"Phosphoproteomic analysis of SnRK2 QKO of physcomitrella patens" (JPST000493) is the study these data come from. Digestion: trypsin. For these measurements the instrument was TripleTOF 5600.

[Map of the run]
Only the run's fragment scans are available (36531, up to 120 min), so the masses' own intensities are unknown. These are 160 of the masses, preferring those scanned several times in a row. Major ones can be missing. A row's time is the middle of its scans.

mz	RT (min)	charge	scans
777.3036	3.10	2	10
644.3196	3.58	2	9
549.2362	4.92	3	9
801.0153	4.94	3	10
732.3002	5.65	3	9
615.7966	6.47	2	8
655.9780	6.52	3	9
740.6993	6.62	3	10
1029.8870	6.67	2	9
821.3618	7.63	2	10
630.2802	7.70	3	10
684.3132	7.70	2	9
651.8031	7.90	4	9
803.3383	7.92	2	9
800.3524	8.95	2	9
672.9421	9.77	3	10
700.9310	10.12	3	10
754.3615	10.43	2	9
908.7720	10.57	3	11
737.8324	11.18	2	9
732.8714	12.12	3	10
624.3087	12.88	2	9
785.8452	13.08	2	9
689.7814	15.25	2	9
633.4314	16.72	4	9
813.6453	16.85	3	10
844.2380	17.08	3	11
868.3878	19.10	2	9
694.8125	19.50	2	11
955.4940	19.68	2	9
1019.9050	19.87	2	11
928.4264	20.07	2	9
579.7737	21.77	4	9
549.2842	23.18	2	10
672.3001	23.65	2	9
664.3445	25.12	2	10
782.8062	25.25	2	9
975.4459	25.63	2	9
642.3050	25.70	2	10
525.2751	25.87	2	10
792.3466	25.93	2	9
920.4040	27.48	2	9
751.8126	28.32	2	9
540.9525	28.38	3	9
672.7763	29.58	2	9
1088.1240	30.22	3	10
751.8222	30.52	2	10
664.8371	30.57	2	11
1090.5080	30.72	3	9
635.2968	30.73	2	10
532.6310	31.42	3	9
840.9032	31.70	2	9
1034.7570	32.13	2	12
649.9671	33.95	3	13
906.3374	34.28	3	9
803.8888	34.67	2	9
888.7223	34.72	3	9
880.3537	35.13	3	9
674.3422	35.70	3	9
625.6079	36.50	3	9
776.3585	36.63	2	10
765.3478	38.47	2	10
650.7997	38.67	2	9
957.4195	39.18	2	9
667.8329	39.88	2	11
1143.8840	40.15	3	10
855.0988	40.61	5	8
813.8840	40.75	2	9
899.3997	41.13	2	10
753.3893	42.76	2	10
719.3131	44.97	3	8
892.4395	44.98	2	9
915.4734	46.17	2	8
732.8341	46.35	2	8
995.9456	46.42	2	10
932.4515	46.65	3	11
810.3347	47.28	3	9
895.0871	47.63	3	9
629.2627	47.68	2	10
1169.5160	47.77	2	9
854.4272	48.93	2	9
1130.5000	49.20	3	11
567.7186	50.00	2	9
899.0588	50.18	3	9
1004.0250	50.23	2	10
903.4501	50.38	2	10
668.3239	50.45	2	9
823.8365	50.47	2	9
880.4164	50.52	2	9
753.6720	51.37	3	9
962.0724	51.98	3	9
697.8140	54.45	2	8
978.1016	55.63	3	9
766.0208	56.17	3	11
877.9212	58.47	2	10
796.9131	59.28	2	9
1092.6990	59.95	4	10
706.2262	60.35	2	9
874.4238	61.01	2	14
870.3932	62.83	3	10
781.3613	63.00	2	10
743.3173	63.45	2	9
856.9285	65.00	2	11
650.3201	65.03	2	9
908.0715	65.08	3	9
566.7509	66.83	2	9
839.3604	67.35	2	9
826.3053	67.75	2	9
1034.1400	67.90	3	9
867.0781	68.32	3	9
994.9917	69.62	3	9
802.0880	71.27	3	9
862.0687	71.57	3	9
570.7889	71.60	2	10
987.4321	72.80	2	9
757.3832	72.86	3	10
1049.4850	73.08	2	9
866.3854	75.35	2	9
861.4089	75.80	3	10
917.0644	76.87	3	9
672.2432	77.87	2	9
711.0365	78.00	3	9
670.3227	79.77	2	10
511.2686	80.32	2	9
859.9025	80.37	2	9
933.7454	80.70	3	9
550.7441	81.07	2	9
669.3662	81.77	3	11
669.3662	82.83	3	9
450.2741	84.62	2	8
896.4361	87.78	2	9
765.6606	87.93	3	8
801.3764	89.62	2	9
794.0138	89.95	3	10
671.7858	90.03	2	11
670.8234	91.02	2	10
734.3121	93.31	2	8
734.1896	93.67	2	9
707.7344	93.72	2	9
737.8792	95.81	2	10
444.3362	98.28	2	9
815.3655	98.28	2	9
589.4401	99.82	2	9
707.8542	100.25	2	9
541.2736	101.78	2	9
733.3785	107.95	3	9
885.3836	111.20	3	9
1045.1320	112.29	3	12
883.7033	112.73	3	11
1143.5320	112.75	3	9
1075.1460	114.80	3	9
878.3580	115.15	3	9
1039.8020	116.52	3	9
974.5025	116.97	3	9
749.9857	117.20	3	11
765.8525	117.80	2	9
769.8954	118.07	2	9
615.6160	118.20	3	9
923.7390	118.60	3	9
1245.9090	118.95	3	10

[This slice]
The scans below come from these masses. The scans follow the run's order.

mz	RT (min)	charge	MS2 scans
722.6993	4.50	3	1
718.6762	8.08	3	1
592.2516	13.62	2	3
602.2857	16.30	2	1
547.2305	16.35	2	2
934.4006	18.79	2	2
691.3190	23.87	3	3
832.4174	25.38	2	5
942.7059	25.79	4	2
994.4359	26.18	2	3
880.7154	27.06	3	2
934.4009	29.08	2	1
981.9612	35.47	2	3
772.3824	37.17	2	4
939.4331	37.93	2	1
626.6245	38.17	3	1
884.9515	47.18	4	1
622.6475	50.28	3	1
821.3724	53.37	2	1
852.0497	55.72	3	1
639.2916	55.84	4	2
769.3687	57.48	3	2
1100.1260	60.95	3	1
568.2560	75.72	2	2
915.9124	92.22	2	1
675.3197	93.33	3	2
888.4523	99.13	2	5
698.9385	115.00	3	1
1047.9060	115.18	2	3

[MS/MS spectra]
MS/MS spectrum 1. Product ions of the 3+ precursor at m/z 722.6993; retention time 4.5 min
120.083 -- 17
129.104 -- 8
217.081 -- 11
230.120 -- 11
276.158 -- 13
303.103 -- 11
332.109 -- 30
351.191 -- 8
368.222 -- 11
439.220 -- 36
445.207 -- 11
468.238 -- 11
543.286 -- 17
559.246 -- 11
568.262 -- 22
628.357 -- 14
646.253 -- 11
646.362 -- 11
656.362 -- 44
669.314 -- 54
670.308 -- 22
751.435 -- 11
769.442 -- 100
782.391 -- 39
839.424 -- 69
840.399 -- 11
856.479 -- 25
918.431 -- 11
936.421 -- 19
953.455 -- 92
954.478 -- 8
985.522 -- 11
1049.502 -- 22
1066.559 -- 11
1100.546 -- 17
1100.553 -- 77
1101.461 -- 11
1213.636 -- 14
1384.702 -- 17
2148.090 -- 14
Match: KGVEEIISEDLNGLTEYEK [firm]
Explained peaks: b7+ at 769.442, y8+ at 953.455, y7+ at 839.424, y5+ at 669.314, b6+ at 656.362, y6+ at 782.391, y3+ at 439.220, internal-SED at 332.109, b8+ at 856.479, y4+ at 568.262, y9-NH3+ at 1049.502, y8-NH3+ at 936.421, b13+ at 1384.702, b5+ at 543.286, b10+ at 1100.546, b11+ at 1213.636, y2+ at 276.158, internal-SE at 217.081, b7-H2O+ at 751.435, b9+ at 985.522, y9+ at 1066.559, y1-H2O+ at 129.104

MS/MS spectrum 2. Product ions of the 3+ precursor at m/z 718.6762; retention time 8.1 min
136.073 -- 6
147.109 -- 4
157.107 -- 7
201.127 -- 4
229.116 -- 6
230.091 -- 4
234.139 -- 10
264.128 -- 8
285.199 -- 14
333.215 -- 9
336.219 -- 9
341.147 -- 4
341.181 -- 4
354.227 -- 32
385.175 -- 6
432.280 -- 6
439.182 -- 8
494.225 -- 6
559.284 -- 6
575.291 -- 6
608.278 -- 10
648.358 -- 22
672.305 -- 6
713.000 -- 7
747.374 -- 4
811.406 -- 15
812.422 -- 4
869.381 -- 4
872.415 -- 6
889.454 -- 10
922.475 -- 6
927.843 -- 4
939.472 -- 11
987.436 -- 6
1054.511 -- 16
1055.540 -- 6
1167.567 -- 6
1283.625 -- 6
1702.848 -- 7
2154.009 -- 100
Match: RKS[Phospho]PPPEDLDQYDTVVSK [firm]
Explained peaks: p+ at 2154.009, b3-H3PO4+ at 354.227, y6+ at 648.358, y9+ at 1054.511, y7+ at 811.406, b2+ at 285.199, y8+ at 939.472, b10++ at 608.278, b8-H3PO4+ at 889.454, y3+ at 333.215, internal-PPED at 439.182, p-NH3+++ at 713.000, y15+ at 1702.848, imm. Y at 136.073, y4+ at 432.280, b8++ at 494.225, b10-H3PO4++ at 559.284, y10-H2O++ at 575.291, b11++ at 672.305, b7+ at 872.415, b8+ at 987.436, y10+ at 1167.567

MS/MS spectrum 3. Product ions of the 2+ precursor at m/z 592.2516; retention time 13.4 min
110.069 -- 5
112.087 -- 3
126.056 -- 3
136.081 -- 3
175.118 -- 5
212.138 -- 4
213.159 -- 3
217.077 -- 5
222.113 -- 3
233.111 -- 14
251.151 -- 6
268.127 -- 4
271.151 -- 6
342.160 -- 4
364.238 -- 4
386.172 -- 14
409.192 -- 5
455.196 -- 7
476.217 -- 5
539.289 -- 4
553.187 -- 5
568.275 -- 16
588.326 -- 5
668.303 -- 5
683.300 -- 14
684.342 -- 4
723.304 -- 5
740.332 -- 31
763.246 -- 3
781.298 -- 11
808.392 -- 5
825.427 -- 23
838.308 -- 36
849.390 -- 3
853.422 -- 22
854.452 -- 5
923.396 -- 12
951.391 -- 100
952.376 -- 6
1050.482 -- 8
Match: RNDS[Phospho]IDGLVD [firm]
Explained peaks: b8+ at 951.391, b7+ at 838.308, b7-H3PO4+ at 740.332, b8-H3PO4+ at 853.422, b5-H3PO4+ at 568.275, b3+ at 386.172, b6-H3PO4+ at 683.300, y2+ at 233.111, a8+ at 923.396, b6+ at 781.298, b9+ at 1050.482, b4-H3PO4+ at 455.196, b2+ at 271.151, b4+ at 553.187, b6-H3PO4++ at 342.160, imm. R-NH3 at 112.087, internal-LV at 213.159

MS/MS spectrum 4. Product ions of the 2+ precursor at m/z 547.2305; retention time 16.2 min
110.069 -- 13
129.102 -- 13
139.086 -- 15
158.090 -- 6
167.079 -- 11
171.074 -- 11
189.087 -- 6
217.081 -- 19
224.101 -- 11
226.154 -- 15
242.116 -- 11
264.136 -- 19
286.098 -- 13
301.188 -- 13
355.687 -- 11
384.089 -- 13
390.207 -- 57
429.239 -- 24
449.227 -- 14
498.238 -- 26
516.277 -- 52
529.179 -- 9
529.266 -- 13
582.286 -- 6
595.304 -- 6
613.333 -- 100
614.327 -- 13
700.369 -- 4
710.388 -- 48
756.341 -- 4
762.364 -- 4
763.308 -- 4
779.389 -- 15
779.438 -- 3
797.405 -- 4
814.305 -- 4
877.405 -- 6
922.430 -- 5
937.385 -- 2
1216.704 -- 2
Match: TDS[Phospho]PPSGAGPK [firm]
Explained peaks: y7+ at 613.333, y9-H3PO4++ at 390.207, y6+ at 516.277, y8+ at 710.388, p-H3PO4++ at 498.238, y5+ at 429.239, b2+ at 217.081, y2-H2O+ at 226.154, y1-H2O+ at 129.102, y3+ at 301.188, internal-PSG-H2O at 224.101, internal-PSG at 242.116, a2+ at 189.087

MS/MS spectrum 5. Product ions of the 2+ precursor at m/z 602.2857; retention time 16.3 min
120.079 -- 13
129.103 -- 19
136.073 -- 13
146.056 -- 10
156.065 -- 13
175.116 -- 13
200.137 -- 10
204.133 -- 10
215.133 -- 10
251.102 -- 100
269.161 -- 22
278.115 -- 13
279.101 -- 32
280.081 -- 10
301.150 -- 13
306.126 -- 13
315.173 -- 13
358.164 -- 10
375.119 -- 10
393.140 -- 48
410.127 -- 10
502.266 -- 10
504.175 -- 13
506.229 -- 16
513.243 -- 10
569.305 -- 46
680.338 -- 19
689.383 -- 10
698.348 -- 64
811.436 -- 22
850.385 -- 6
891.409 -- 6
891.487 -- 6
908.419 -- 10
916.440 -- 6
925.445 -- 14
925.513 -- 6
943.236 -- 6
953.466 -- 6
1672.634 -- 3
Match: DYNIEGGSVLH [firm]
Explained peaks: a2+ at 251.102, y7+ at 698.348, b3+ at 393.140, y6+ at 569.305, b2+ at 279.101, y8+ at 811.436, y2+ at 269.161, y7-H2O+ at 680.338, b4+ at 506.229, internal-YN at 278.115, internal-GGSV at 301.150

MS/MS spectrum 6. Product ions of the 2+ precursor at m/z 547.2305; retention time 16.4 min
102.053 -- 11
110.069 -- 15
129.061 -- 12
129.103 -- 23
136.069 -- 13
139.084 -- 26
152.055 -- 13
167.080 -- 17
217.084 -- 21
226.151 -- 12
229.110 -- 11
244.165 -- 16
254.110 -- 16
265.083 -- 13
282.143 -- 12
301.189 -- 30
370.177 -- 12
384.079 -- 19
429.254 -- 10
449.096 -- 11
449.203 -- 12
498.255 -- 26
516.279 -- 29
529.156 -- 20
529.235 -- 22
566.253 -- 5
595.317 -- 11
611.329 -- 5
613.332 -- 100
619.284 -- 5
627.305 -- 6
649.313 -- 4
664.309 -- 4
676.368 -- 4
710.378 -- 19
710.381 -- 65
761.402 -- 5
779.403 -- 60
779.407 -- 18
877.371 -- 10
Same precursor as scan 4 and at about the same time. Recurring here: that scan's b2+, y3+, y6+, y7+ and y8+.
Match: TDS[Phospho]PPSGAGPK [firm]
Explained peaks: y7+ at 613.332, y8+ at 710.381, y9-H3PO4+ at 779.403, y3+ at 301.189, y6+ at 516.279, y1-H2O+ at 129.103, b2+ at 217.084, b3+ at 384.079, y2+ at 244.165, internal-PPS at 282.143, y7-H2O+ at 595.317, y9+ at 877.371

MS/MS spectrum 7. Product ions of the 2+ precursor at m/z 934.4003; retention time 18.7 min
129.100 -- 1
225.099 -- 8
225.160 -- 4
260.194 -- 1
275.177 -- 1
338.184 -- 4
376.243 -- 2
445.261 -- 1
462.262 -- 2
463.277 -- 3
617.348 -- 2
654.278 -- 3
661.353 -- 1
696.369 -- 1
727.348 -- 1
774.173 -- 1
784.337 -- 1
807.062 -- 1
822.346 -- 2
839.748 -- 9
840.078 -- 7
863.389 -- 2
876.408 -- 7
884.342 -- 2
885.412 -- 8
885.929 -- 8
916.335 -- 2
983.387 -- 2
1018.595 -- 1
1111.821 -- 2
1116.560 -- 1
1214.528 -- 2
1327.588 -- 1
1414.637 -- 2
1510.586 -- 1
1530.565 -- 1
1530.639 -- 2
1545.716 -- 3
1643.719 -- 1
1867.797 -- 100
Match: SHLSNDDDVTS[Phospho]LDELK [fair]; or SHLSNDDDVT[Phospho]SLDELK [speculative]
Explained peaks, assuming the first: p+ at 1867.797, y7+ at 885.412, b2+ at 225.099, b3+ at 338.184, b6+ at 654.278, y14-H3PO4+ at 1545.716, y13+ at 1530.639, b8+ at 884.342, y5+ at 617.348, y14++ at 822.346, b9+ at 983.387, y10+ at 1214.528, y10-H3PO4+ at 1116.560, y14+ at 1643.719, y2+ at 260.194, y6+ at 784.337

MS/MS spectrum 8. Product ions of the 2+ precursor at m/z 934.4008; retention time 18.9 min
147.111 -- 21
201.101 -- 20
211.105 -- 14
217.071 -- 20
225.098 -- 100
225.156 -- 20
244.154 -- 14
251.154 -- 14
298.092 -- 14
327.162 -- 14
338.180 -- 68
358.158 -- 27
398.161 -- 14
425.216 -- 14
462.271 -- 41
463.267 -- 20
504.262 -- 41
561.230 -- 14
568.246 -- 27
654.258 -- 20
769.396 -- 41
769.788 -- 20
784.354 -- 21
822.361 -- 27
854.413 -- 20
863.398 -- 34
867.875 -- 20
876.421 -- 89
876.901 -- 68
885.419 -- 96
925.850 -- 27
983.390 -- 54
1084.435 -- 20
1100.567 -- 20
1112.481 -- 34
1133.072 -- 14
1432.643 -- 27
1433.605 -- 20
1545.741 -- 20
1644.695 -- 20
Match: SHLSNDDDVTS[Phospho]LDELK [fair]; or SHLSNDDDVT[Phospho]SLDELK [speculative]
Explained peaks, assuming the first: b2+ at 225.098, p-H3PO4++ at 885.419, b3+ at 338.180, b9+ at 983.390, y4+ at 504.262, internal-LDE at 358.158, y14++ at 822.361, y13-H3PO4+ at 1432.643, y1+ at 147.111, y6+ at 784.354, b10+ at 1084.435, y14-H3PO4+ at 1545.741, b4+ at 425.216

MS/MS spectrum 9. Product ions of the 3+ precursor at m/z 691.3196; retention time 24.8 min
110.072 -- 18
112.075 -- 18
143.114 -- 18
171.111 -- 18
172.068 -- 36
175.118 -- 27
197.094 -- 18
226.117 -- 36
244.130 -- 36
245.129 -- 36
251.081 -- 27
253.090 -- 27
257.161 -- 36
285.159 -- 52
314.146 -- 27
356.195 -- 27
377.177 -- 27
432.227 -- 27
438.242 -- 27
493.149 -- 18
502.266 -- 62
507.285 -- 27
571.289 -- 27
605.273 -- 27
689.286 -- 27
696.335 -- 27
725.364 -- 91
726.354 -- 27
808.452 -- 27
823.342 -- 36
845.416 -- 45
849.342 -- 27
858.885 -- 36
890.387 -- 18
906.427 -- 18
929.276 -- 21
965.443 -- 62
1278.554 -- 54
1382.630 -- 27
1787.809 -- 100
Match: NGIAVQLSVDHDPGS[Phospho]PTER [firm]
Explained peaks: y16+ at 1787.809, y7-H3PO4+ at 725.364, y4+ at 502.266, y12-H3PO4+ at 1278.554, b3+ at 285.159, y16-H3PO4++ at 845.416, y7+ at 823.342, b2+ at 172.068, a3+ at 257.161, y15++ at 858.885, y1+ at 175.118, b4+ at 356.195, b5-NH3+ at 438.242, y5-H3PO4+ at 571.289, y13-H3PO4++ at 696.335, imm. H at 110.072

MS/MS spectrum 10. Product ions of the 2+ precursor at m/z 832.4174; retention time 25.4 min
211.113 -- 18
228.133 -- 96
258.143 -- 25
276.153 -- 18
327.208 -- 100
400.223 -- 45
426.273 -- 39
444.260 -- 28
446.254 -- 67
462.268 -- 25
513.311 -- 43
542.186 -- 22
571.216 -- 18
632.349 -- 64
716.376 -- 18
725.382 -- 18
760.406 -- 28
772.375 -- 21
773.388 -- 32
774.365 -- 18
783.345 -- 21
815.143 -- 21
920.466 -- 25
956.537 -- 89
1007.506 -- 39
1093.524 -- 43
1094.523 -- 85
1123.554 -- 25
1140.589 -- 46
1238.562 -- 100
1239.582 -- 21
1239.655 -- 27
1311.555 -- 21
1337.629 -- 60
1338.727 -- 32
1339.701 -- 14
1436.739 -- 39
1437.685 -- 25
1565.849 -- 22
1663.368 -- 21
Match: VQVVDS[Phospho]PVQSVGLEK [firm]
Explained peaks: b3+ at 327.208, y11+ at 1238.562, b2+ at 228.133, y9+ at 956.537, y4+ at 446.254, y6+ at 632.349, y12+ at 1337.629, y11-H3PO4+ at 1140.589, b4+ at 426.273, y13-H3PO4+ at 1338.727, y7+ at 760.406, y12-H3PO4+ at 1239.655, y10+ at 1123.554, y2-H2O+ at 258.143, y2+ at 276.153, y14-NH3++ at 774.365

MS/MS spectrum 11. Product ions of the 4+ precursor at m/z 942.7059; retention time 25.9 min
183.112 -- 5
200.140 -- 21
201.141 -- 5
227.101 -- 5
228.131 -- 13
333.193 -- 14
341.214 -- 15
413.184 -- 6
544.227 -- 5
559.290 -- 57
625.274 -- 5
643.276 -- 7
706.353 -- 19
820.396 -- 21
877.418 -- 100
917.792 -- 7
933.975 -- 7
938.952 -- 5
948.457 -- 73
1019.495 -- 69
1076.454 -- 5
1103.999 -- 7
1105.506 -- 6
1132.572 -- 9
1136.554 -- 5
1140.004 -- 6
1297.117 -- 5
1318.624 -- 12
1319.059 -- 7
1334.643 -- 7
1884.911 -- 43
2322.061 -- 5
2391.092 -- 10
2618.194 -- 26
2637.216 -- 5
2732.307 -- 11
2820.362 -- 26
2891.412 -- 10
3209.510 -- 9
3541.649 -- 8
Match: NLLDDEAVLVGGANHSHATQDLYDSIAAGNFPEWK [good]
Explained peaks: y7+ at 877.418, y8+ at 948.457, y9+ at 1019.495, y4+ at 559.290, b27+ at 2820.362, b25-H2O+ at 2618.194, a2+ at 200.140, y6+ at 820.396, y5+ at 706.353, b3+ at 341.214, y2+ at 333.193, b2+ at 228.131, b25++ at 1318.624, b26-NH3+ at 2732.307, b28+ at 2891.412, b31+ at 3209.510, y10+ at 1132.572, y12+ at 1334.643, internal-PEW at 413.184, internal-PE at 227.101, a2+ iso1 at 201.141

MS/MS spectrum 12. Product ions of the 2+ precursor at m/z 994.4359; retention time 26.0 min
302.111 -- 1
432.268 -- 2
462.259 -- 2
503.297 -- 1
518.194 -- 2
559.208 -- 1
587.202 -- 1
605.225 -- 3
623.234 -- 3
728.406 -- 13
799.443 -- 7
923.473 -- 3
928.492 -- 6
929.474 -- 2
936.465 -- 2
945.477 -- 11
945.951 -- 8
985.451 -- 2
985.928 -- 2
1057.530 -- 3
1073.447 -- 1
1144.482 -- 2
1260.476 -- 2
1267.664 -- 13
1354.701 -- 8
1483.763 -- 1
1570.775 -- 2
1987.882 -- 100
Match: S[Phospho]SYSESPLEEAPQASVAR [fair]; or SS[Phospho]YSESPLEEAPQASVAR [speculative]
Explained peaks, assuming the first: p+ at 1987.882, y7+ at 728.406, y12+ at 1267.664, y13+ at 1354.701, y8+ at 799.443, y9+ at 928.492, y10+ at 1057.530, b6-H3PO4+ at 623.234, y15+ at 1570.775, b11+ at 1260.476, p-NH3++ at 985.928, y5+ at 503.297, y14+ at 1483.763

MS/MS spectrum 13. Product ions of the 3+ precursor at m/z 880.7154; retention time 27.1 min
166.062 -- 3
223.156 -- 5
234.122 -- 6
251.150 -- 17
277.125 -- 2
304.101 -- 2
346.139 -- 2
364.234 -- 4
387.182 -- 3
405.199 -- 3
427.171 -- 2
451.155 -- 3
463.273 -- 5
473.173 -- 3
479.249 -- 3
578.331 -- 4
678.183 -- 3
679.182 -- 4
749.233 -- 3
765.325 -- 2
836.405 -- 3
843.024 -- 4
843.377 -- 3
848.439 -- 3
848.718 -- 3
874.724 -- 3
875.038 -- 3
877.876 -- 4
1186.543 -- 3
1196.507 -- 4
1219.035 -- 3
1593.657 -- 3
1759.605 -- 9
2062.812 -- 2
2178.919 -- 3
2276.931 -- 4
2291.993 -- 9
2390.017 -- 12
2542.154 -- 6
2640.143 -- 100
Match: LHIDVEEISSTGEDRS[Phospho]NTGDEEK [speculative]; or LHIDVEEISSTGEDRSNT[Phospho]GDEEK [speculative]; or LHIDVEEISS[Phospho]TGEDRSNTGDEEK [speculative]; or LHIDVEEIS[Phospho]STGEDRSNTGDEEK [speculative]
Explained peaks, assuming the first: p+ at 2640.143, b2+ at 251.150, y21+ at 2390.017, y21-H3PO4+ at 2291.993, a2+ at 223.156, b3+ at 364.234, y22+++ at 843.024, y20+ at 2276.931, b5+ at 578.331, y20-H3PO4+ at 2178.919, p-H2O+++ at 874.724, p-NH3+++ at 875.038, y15-H3PO4+ at 1593.657, b7+ at 836.405, y3-H2O+ at 387.182, y3+ at 405.199, y18+ at 2062.812

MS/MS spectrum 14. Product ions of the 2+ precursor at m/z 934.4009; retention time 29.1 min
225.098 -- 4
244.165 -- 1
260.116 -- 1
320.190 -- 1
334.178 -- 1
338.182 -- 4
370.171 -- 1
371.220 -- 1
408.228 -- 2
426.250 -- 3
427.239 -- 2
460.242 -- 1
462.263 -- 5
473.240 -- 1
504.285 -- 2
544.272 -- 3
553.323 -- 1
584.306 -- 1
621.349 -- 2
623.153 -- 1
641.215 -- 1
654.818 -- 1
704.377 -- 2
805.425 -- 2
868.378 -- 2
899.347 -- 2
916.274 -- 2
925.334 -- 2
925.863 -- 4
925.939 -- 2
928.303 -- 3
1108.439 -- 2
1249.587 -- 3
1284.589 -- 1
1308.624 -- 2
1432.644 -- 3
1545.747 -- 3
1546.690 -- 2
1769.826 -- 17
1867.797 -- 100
Match: SHLS[Phospho]NDDDVTSLDELK [good]
Explained peaks: p+ at 1867.797, b2+ at 225.098, b3+ at 338.182, y11+ at 1249.587, y14-H3PO4+ at 1545.747, y13-H3PO4+ at 1432.644, y7+ at 805.425, y6+ at 704.377

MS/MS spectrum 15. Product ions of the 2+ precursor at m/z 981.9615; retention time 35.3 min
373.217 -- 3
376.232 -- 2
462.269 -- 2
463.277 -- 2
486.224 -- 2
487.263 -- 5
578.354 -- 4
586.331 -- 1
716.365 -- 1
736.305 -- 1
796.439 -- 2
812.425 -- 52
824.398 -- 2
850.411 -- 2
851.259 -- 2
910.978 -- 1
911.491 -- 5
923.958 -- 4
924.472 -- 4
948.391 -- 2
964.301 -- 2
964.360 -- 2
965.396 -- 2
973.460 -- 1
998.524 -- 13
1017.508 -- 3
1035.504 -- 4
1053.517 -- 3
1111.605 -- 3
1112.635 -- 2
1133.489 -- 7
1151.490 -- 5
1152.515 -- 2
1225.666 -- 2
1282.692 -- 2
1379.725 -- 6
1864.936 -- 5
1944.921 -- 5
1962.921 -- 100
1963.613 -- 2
Match: VSETS[Phospho]PGNLSVPEVNPTR [fair]; or VSET[Phospho]SPGNLSVPEVNPTR [speculative]
Explained peaks, assuming the first: p+ at 1962.921, y7+ at 812.425, y9+ at 998.524, b11-H2O+ at 1133.489, y13+ at 1379.725, y4+ at 487.263, b11+ at 1151.490, y8+ at 911.491, y3+ at 373.217, b11-H3PO4+ at 1053.517, y10+ at 1111.605, y11+ at 1225.666, b5-H3PO4+ at 486.224, b9+ at 965.396, y15++ at 824.398, y12+ at 1282.692, y5+ at 586.331, p-NH3++ at 973.460

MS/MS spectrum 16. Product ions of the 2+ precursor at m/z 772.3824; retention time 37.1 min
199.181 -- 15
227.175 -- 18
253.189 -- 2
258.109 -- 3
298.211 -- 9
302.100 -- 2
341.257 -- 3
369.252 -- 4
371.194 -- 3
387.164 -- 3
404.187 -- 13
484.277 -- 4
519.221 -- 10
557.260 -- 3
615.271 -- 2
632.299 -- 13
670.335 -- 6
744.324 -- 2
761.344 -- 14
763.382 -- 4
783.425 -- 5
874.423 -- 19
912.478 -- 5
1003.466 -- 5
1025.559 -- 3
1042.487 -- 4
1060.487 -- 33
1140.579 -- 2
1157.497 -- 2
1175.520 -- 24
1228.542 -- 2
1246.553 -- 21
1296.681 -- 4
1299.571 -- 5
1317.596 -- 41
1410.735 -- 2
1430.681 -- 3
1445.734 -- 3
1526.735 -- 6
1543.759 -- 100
Match: LLAADGELELDRND [firm]
Explained peaks: p+ at 1543.759, y12+ at 1317.596, y9+ at 1060.487, y10+ at 1175.520, y11+ at 1246.553, y7+ at 874.423, b2+ at 227.175, a2+ at 199.181, y6+ at 761.344, y3+ at 404.187, y5+ at 632.299, y4+ at 519.221, b3+ at 298.211, b7+ at 670.335, y12-H2O+ at 1299.571, y8+ at 1003.466, b9+ at 912.478, b8+ at 783.425, b5+ at 484.277, p-H2O++ at 763.382, y9-H2O+ at 1042.487, b12+ at 1296.681, b4+ at 369.252, b10+ at 1025.559, internal-AAD at 258.109, y3-NH3+ at 387.164, a4+ at 341.257, y13+ at 1430.681, internal-LAAD at 371.194, y11-H2O+ at 1228.542, y6-NH3+ at 744.324, y5-NH3+ at 615.271, b11+ at 1140.579, internal-DGE at 302.100, b13+ at 1410.735, y10-H2O+ at 1157.497

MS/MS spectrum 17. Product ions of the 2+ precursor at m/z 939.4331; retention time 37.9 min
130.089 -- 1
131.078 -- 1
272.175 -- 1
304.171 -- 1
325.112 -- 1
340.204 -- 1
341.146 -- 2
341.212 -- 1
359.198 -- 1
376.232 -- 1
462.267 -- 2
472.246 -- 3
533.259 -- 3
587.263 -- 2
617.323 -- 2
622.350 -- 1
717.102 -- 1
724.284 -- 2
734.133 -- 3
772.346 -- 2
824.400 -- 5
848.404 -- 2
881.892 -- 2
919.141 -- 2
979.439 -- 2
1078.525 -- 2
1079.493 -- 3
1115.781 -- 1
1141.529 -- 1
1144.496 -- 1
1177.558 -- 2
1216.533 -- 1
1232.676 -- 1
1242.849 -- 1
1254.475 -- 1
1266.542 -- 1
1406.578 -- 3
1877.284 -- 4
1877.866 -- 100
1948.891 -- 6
Match: DDKIDNVESSLEDEAAK [good]
Explained peaks: p+ at 1877.866, y15++ at 824.400, b4+ at 472.246, y5+ at 533.259, b5+ at 587.263, b3-H2O+ at 341.146, y11+ at 1177.558

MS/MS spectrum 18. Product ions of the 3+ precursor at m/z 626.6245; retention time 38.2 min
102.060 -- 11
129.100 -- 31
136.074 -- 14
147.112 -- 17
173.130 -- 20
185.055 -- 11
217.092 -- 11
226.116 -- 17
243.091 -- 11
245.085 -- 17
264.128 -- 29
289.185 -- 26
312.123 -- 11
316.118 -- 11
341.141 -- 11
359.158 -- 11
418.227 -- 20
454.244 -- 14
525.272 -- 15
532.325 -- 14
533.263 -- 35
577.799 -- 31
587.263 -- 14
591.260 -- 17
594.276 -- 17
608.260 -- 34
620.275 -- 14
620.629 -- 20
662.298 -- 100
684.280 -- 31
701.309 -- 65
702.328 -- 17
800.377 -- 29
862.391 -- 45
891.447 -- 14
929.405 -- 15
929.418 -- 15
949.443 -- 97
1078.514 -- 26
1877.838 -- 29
Match: DDKIDNVESSLEDEAAK [firm]
Explained peaks: y6+ at 662.298, y9+ at 949.443, b6+ at 701.309, y5+ at 533.263, b6-NH3+ at 684.280, b7+ at 800.377, y3+ at 289.185, y4+ at 418.227, p-H2O+++ at 620.629, y1+ at 147.112, b8+ at 929.418, b5+ at 587.263, b3-H2O+ at 341.141, b3+ at 359.158

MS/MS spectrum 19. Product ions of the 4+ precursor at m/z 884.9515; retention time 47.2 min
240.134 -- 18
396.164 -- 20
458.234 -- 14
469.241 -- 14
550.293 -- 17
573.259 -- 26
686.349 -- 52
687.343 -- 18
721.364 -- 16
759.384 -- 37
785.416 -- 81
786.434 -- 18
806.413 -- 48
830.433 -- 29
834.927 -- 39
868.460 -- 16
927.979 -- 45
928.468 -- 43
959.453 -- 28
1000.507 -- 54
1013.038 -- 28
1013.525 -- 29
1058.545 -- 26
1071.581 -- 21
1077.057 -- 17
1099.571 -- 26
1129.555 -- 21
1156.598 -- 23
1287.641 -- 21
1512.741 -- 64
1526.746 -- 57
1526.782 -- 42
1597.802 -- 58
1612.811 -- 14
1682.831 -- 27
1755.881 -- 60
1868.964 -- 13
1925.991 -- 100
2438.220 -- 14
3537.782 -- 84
Match: RSVDDLVTNVGGGGGGAVAVSAAPAASAAVEAPKEEEK [firm]
Explained peaks: y20+ at 1925.991, b7+ at 785.416, b17+ at 1512.741, y18+ at 1755.881, y16+ at 1597.802, b9+ at 1000.507, b6+ at 686.349, b18++ at 806.413, y19++ at 927.979, y15+ at 1526.782, y17++ at 834.927, y6+ at 759.384, y7+ at 830.433, y21++ at 1013.038, y8+ at 959.453, b19+ at 1682.831, b5+ at 573.259, b10+ at 1099.571, y9+ at 1058.545, b11+ at 1156.598, y12+ at 1287.641, y10+ at 1129.555, a10+ at 1071.581, internal-AAP at 240.134, b10++ at 550.293, y23++ at 1077.057, b16++ at 721.364, b8-H2O+ at 868.460, internal-PAASAA at 469.241, b4+ at 458.234, y28+ at 2438.220, b21+ at 1868.964

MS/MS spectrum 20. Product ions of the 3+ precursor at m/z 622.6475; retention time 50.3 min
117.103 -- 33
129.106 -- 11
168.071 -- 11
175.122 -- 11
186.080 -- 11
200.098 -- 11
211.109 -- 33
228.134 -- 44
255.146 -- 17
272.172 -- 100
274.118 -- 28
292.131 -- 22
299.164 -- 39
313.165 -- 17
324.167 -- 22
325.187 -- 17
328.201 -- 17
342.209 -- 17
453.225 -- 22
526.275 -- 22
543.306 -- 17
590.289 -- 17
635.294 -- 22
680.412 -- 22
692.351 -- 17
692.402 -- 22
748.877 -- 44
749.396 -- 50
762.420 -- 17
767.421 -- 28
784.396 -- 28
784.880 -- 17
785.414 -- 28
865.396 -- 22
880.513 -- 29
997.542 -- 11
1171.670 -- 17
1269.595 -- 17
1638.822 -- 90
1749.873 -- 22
Match: VQAAGGLGSFLGGKPSS[Phospho]PR [fair]; or VQAAGGLGSFLGGKPS[Phospho]SPR [speculative]
Explained peaks, assuming the first: y2+ at 272.172, y17+ at 1638.822, b2+ at 228.134, y15++ at 748.877, b2-NH3+ at 211.109, y9-H3PO4+ at 880.513, internal-GSF-H2O at 274.118, y8-H3PO4+ at 767.421, y16++ at 784.396, y8+ at 865.396, internal-GSF at 292.131, y12++ at 635.294, y2-NH3+ at 255.146, y12+ at 1269.595, y1+ at 175.122

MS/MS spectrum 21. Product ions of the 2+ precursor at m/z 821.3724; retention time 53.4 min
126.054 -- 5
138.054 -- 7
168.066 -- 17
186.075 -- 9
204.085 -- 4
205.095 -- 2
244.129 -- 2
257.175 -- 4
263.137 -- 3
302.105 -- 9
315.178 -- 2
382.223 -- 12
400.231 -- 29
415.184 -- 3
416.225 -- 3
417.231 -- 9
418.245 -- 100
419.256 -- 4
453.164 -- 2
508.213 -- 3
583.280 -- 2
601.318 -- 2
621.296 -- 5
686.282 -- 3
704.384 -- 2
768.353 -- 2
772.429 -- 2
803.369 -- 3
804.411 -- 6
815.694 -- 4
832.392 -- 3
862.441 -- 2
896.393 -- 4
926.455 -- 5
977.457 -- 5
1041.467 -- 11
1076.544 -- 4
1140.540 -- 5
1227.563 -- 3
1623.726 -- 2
Match: GEDLSVDSAFIEGM[Oxidation]R [good]
Explained peaks: y9+ at 1041.467, y5+ at 621.296, y8+ at 926.455, y10+ at 1140.540, y10-CH4SO+ at 1076.544, y11+ at 1227.563, y4+ at 508.213, b4+ at 415.184, y8-CH4SO+ at 862.441, b6-H2O+ at 583.280, y3-CH4SO+ at 315.178

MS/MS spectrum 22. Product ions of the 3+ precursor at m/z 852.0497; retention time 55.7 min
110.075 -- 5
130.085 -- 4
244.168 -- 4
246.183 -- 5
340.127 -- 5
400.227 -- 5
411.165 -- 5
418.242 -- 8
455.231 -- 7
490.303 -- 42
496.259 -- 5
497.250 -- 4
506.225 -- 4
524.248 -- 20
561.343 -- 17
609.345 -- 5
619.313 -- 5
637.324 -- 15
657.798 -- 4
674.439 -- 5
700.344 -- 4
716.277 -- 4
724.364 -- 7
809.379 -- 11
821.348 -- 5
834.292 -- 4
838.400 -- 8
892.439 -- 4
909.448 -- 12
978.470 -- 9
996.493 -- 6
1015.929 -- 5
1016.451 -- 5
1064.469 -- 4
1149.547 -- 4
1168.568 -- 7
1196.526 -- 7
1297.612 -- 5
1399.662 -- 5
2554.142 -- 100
Match: HSDAIISNASC[Carbamidomethyl]TTNC[Glutathione]LAPFVK [good]
Explained peaks: p+ at 2554.142, y4+ at 490.303, b5+ at 524.248, y5+ at 561.343, b6+ at 637.324, b9+ at 909.448, b10-H2O+ at 978.470, b8+ at 838.400, y8+ at 1196.526, b9++ at 455.231, b7+ at 724.364, b10+ at 996.493, y9+ at 1297.612, b4+ at 411.165, y2+ at 246.183, b3+ at 340.127, b6-H2O+ at 619.313, y6+ at 674.439, y1-NH3+ at 130.085

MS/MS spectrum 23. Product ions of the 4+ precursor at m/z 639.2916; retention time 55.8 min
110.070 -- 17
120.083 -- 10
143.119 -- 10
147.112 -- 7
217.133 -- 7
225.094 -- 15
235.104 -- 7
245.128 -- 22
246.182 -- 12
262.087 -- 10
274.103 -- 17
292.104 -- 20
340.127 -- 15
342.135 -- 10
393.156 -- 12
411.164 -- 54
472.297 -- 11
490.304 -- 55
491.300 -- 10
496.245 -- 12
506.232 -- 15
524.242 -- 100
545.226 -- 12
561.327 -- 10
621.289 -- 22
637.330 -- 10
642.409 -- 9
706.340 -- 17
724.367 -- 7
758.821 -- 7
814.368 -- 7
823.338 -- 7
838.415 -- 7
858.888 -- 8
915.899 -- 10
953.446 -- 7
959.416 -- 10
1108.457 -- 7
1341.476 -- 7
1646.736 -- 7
Same neutral mass as scan 22, in a different charge state and at about the same time. Recurring here: scan 22's b3+, b4+, b5+, b6+, b7+, b8+, y2+ and y4+.
Match: HSDAIISNASC[Carbamidomethyl]TTNC[Glutathione]LAPFVK [fair]
Explained peaks: b5+ at 524.242, y4+ at 490.304, b4+ at 411.164, internal-PF at 245.128, internal-SDA at 274.103, imm. H at 110.070, b3+ at 340.127, b5-H2O+ at 506.232, y2+ at 246.182, b4-H2O+ at 393.156, y4-H2O+ at 472.297, y15++ at 959.416, imm. F at 120.083, internal-C[Carbamidomethyl]T at 262.087, b6+ at 637.330, y14++ at 915.899, y13++ at 858.888, y1+ at 147.112, internal-PF-CO at 217.133, b7+ at 724.367, b8+ at 838.415

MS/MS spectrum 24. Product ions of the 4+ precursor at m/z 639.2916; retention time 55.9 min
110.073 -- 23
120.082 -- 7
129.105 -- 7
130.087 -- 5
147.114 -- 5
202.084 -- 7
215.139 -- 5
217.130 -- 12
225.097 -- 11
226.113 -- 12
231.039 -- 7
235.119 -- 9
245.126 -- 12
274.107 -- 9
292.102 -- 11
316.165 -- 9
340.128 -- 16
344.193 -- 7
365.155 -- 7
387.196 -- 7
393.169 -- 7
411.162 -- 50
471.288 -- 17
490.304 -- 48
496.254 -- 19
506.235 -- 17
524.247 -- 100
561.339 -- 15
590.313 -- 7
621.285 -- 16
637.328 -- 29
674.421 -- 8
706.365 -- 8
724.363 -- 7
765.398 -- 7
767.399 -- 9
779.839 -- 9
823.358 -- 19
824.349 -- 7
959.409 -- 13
Same neutral mass as scan 22, in a different charge state and at about the same time. The peaks in common include scan 22's b3+, b4+, b5+, b6+, b7+, y4+ and y5+.
Match: HSDAIISNASC[Carbamidomethyl]TTNC[Glutathione]LAPFVK [good]
Explained peaks: b5+ at 524.247, b4+ at 411.162, y4+ at 490.304, b6+ at 637.328, imm. H at 110.073, a5+ at 496.254, y12++ at 823.358, b5-H2O+ at 506.235, b3+ at 340.128, y5+ at 561.339, y15++ at 959.409, b2+ at 225.097, internal-APF at 316.165, y11++ at 779.839, y6+ at 674.421, imm. F at 120.082, internal-SN at 202.084, b7+ at 724.363, y1-NH3+ at 130.087, y1+ at 147.114

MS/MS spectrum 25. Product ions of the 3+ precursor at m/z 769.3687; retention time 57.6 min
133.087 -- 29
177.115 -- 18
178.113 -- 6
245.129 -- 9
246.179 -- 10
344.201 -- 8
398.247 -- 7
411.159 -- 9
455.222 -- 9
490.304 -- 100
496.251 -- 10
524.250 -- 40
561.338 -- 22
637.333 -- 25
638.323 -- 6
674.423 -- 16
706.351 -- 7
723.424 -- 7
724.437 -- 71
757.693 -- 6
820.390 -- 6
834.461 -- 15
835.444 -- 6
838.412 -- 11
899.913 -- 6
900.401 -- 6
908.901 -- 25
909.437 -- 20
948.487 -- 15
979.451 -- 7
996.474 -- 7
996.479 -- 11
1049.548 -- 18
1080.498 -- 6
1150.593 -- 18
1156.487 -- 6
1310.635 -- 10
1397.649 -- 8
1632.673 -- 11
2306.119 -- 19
Compared with scan 22, this peptide measures about 248.04 Da lighter. Shared peaks include that scan's b8+, b9+, b9++, b10+, y2+, y4+, y5+ and y6+. Shifted by that mass: scan 22's y8+ to 948.487, y9+ to 1049.548.
Match: HSDAIISNASC[Carbamidomethyl]TTNC[Carbamidomethyl]LAPFVK [firm]
Explained peaks: y4+ at 490.304, b5+ at 524.250, b17++ at 908.901, b6+ at 637.333, y5+ at 561.338, b9+ at 909.437, y9+ at 1049.548, y10+ at 1150.593, y6+ at 674.423, y8+ at 948.487, y7+ at 834.461, b8+ at 838.412, b15+ at 1632.673, a5+ at 496.251, y2+ at 246.179, y11+ at 1310.635, internal-PF at 245.129, b4+ at 411.159, b9++ at 455.222, y12+ at 1397.649, b7-H2O+ at 706.351, b10-NH3+ at 979.451, b10+ at 996.474, b8-H2O+ at 820.390, b20++ at 1080.498, b11+ at 1156.487, b17-H2O++ at 899.913, b17-NH3++ at 900.401

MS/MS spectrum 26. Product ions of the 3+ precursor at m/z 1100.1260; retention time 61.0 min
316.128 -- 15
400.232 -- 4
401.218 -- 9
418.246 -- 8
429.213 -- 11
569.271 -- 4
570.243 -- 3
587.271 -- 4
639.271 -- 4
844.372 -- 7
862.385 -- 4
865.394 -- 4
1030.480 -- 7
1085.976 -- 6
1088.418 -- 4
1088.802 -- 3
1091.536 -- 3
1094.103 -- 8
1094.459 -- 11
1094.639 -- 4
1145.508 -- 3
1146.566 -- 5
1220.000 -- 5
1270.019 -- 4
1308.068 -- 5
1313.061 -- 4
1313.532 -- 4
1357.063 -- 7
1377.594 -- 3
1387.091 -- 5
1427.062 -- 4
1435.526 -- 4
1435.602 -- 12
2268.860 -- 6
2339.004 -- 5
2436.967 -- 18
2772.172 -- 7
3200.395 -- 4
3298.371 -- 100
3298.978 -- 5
Match: SNNIGTSSTPAPYM[Oxidation]EGNSDDVS[Phospho]LNFEHYR [fair]; or SNNIGTSSTPAPYM[Oxidation]EGNS[Phospho]DDVSLNFEHYR [speculative]
Explained peaks, assuming the first: p+ at 3298.371, y20+ at 2436.967, b3+ at 316.128, y25++ at 1435.602, b4+ at 429.213, p-NH3+++ at 1094.459, p-H2O+++ at 1094.103, y25-H3PO4+ at 2772.172, b9-H2O+ at 844.372, b11+ at 1030.480, y18+ at 2268.860, y18-H3PO4++ at 1085.976, y20-H3PO4+ at 2339.004, y9-H3PO4+ at 1146.566, b9+ at 862.385, y25-NH3++ at 1427.062, b6+ at 587.271, b6-H2O+ at 569.271, y6+ at 865.394, b6-NH3+ at 570.243

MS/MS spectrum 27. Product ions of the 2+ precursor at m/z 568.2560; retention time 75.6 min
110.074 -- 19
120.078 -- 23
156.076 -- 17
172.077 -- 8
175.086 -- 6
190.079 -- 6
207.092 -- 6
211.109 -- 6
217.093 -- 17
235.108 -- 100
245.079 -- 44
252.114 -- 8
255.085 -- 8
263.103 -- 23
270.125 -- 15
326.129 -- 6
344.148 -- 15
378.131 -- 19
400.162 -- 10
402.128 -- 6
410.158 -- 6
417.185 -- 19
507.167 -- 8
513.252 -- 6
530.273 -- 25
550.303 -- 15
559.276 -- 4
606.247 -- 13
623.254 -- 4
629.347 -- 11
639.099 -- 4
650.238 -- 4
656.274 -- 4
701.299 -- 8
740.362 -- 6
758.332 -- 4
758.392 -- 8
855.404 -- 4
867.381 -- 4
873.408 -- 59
Match: DFDEVLFNH [firm]
Explained peaks: a2+ at 235.108, y7+ at 873.408, internal-DE at 245.079, y4+ at 530.273, imm. F at 120.078, b2+ at 263.103, b3+ at 378.131, y3+ at 417.185, y1+ at 156.076, y2+ at 270.125, internal-DEV at 344.148, b5+ at 606.247, y5+ at 629.347, y3-NH3+ at 400.162, b4+ at 507.167, y6+ at 758.392, y4-NH3+ at 513.252, y6-H2O+ at 740.362, y7-H2O+ at 855.404

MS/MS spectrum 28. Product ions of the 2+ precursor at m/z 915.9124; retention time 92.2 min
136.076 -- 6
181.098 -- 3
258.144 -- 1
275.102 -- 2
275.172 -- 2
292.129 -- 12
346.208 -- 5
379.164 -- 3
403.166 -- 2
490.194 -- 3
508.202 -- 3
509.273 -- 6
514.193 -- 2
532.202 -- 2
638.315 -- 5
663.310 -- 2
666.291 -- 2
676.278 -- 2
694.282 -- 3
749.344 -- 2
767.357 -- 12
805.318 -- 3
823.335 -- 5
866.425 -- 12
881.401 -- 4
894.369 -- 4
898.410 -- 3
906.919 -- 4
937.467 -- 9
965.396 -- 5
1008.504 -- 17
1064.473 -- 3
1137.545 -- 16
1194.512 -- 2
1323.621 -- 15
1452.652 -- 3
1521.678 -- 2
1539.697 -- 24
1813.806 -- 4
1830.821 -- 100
Match: YQSEWEAAVEEYAQK [firm]
Explained peaks: p+ at 1830.821, y13+ at 1539.697, y9+ at 1008.504, y10+ at 1137.545, y11+ at 1323.621, y6+ at 767.357, y7+ at 866.425, b2+ at 292.129, y8+ at 937.467, y4+ at 509.273, imm. Y at 136.076, y5+ at 638.315, b6+ at 823.335, y3+ at 346.208, b8+ at 965.396, b7+ at 894.369, p-H2O++ at 906.919, b4-H2O+ at 490.194, y12+ at 1452.652, b4+ at 508.202, b6-H2O+ at 805.318, b9+ at 1064.473, b5+ at 694.282, b3+ at 379.164, y6-H2O+ at 749.344, y2+ at 275.172, b5-H2O+ at 676.278, a5+ at 666.291, b2-NH3+ at 275.102, internal-SEWE at 532.202, y13-H2O+ at 1521.678, y2-NH3+ at 258.144

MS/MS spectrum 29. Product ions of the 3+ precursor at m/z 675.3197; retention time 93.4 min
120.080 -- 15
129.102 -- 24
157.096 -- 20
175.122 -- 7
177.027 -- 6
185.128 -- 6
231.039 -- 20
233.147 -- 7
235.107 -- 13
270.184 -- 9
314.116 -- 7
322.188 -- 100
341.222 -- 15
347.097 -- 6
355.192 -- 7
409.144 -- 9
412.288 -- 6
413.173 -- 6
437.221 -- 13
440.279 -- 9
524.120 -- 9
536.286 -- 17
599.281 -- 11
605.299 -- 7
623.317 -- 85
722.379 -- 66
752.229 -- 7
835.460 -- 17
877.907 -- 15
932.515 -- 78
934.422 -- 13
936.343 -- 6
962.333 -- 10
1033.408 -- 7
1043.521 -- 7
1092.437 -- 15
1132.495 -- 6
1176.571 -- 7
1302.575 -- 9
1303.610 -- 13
Match: GVLAVC[Glutathione]DEPLVSVDFR [good]
Explained peaks: y2+ at 322.188, y5+ at 623.317, y8+ at 932.515, y6+ at 722.379, a2+ at 129.102, b2+ at 157.096, y7+ at 835.460, y4+ at 536.286, imm. F at 120.080, b4+ at 341.222, b8+ at 1092.437, y14++ at 934.422, y3+ at 437.221, b3+ at 270.184, b10+ at 1302.575, b5+ at 440.279, y1+ at 175.122, y5-H2O+ at 605.299, internal-VC[Glutathione]DE at 752.229, y10+ at 1176.571, internal-LA at 185.128

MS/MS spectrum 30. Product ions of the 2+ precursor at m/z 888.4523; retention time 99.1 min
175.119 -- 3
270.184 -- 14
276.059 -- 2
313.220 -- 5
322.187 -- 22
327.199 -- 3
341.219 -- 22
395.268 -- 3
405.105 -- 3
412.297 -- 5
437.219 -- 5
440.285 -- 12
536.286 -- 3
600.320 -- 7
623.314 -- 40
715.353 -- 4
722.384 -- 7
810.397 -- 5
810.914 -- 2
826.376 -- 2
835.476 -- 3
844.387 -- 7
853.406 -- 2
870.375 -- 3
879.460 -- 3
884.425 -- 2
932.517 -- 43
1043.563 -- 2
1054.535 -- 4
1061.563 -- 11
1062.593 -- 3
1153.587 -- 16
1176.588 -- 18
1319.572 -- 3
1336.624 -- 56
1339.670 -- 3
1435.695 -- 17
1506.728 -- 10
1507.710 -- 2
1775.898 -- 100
Relative to scan 29, the neutral mass is about 248.05 Da lighter. The peaks in common include that scan's y2+, y3+, y4+, y5+, y6+, y7+, y8+ and y10+. Shifted by that mass, divided by the ion's charge: that scan's b8+ to 844.387, b10+ to 1054.535, y14++ to 810.397.
Match: GVLAVC[Carbamidomethyl]DEPLVSVDFR [firm]
Explained peaks: p+ at 1775.898, y11+ at 1336.624, y8+ at 932.517, y5+ at 623.314, y2+ at 322.187, b4+ at 341.219, y10+ at 1176.588, y12+ at 1435.695, b11+ at 1153.587, b3+ at 270.184, b5+ at 440.285, y9+ at 1061.563, y13+ at 1506.728, b8+ at 844.387, b6+ at 600.320, y6+ at 722.384, y14++ at 810.397, y3+ at 437.219, b7+ at 715.353, b10+ at 1054.535, p-H2O++ at 879.460, y11-NH3+ at 1319.572, b13+ at 1339.670, y4+ at 536.286, y1+ at 175.119, internal-C[Carbamidomethyl]DE at 405.105, y7+ at 835.476, b8-H2O+ at 826.376, y9-H2O+ at 1043.563

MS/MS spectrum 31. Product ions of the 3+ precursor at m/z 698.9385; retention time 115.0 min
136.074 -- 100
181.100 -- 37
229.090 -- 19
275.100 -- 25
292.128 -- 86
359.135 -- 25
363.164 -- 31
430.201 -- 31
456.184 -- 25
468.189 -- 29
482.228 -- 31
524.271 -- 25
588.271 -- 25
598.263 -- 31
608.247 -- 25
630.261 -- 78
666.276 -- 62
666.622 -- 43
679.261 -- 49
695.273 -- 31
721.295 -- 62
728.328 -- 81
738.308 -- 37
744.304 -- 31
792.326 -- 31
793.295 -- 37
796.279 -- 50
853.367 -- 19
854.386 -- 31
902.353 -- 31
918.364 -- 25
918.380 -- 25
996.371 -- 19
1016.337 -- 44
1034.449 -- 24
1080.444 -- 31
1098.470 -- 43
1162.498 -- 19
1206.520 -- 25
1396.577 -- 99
Match: YQAFNGGPPM[Oxidation]GS[Phospho]PSNGM[Oxidation]DR [good]
Explained peaks: imm. Y at 136.074, b2+ at 292.128, y7-CH4SO+ at 728.328, y12-H3PO4++ at 630.261, p-H3PO4+++ at 666.276, b7-NH3+ at 721.295, y12++ at 679.261, y9+ at 1016.337, b7+ at 738.308, y15++ at 793.295, y7+ at 792.326, b3+ at 363.164, y4-CH4SO+ at 430.201, y6+ at 695.273, y15-H3PO4++ at 744.304, y17++ at 902.353, b2-NH3+ at 275.100, y5+ at 608.247, y9-H3PO4+ at 918.380, y17-H3PO4++ at 853.367, internal-NGG at 229.090

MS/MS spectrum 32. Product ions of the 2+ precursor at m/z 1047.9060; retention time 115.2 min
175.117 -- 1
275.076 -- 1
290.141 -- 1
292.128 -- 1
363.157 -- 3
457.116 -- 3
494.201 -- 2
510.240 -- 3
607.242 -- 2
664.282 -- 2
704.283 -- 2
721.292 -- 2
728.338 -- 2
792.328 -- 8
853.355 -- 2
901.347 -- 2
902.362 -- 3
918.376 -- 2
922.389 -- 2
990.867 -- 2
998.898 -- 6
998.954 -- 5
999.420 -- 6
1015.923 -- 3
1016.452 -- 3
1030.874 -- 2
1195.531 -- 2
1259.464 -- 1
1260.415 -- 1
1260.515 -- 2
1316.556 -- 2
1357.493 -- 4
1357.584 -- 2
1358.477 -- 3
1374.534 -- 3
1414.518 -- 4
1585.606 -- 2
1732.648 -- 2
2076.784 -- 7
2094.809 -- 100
The same neutral mass as scan 31, at another charge and at about the same time. The peaks in common include that scan's b2+, y7+ and y17++.
Match: YQAFNGGPPM[Oxidation]GS[Phospho]PSNGM[Oxidation]DR [firm]
Explained peaks: p+ at 2094.809, y7+ at 792.328, p-H3PO4++ at 998.898, y13+ at 1414.518, y12+ at 1357.493, b4+ at 510.240, y17++ at 902.362, y15+ at 1585.606, y4+ at 494.201, b6-NH3+ at 664.282, b7-NH3+ at 721.292, y17-H3PO4++ at 853.355, y9-H3PO4+ at 918.376, y13-H3PO4+ at 1316.556, y16+ at 1732.648, b5-NH3+ at 607.242, y11+ at 1260.415, y1+ at 175.117, y2+ at 290.141, b2+ at 292.128

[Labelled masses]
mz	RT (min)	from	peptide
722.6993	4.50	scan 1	KGVEEIISEDLNGLTEYEK
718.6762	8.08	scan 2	RKS[Phospho]PPPEDLDQYDTVVSK
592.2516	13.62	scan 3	RNDS[Phospho]IDGLVD
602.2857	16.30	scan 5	DYNIEGGSVLH
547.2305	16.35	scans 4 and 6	TDS[Phospho]PPSGAGPK
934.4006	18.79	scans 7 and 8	SHLSNDDDVTS[Phospho]LDELK (site uncertain)
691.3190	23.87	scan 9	NGIAVQLSVDHDPGS[Phospho]PTER
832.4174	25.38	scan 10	VQVVDS[Phospho]PVQSVGLEK
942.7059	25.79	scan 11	NLLDDEAVLVGGANHSHATQDLYDSIAAGNFPEWK
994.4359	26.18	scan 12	S[Phospho]SYSESPLEEAPQASVAR (site uncertain)
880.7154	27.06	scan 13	LHIDVEEISSTGEDRS[Phospho]NTGDEEK (only a guess)
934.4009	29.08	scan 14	SHLS[Phospho]NDDDVTSLDELK
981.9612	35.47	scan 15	VSETS[Phospho]PGNLSVPEVNPTR (site uncertain)
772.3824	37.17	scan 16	LLAADGELELDRND
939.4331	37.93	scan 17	DDKIDNVESSLEDEAAK
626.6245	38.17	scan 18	DDKIDNVESSLEDEAAK
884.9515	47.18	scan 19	RSVDDLVTNVGGGGGGAVAVSAAPAASAAVEAPKEEEK
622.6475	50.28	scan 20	VQAAGGLGSFLGGKPSS[Phospho]PR (site uncertain)
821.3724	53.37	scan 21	GEDLSVDSAFIEGM[Oxidation]R
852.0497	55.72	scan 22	HSDAIISNASC[Carbamidomethyl]TTNC[Glutathione]LAPFVK
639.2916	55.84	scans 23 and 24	HSDAIISNASC[Carbamidomethyl]TTNC[Glutathione]LAPFVK
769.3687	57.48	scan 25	HSDAIISNASC[Carbamidomethyl]TTNC[Carbamidomethyl]LAPFVK
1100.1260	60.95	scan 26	SNNIGTSSTPAPYM[Oxidation]EGNSDDVS[Phospho]LNFEHYR (site uncertain)
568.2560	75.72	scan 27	DFDEVLFNH
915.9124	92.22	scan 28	YQSEWEAAVEEYAQK
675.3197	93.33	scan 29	GVLAVC[Glutathione]DEPLVSVDFR
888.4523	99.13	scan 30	GVLAVC[Carbamidomethyl]DEPLVSVDFR
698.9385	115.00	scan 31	YQAFNGGPPM[Oxidation]GS[Phospho]PSNGM[Oxidation]DR
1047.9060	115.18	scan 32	YQAFNGGPPM[Oxidation]GS[Phospho]PSNGM[Oxidation]DR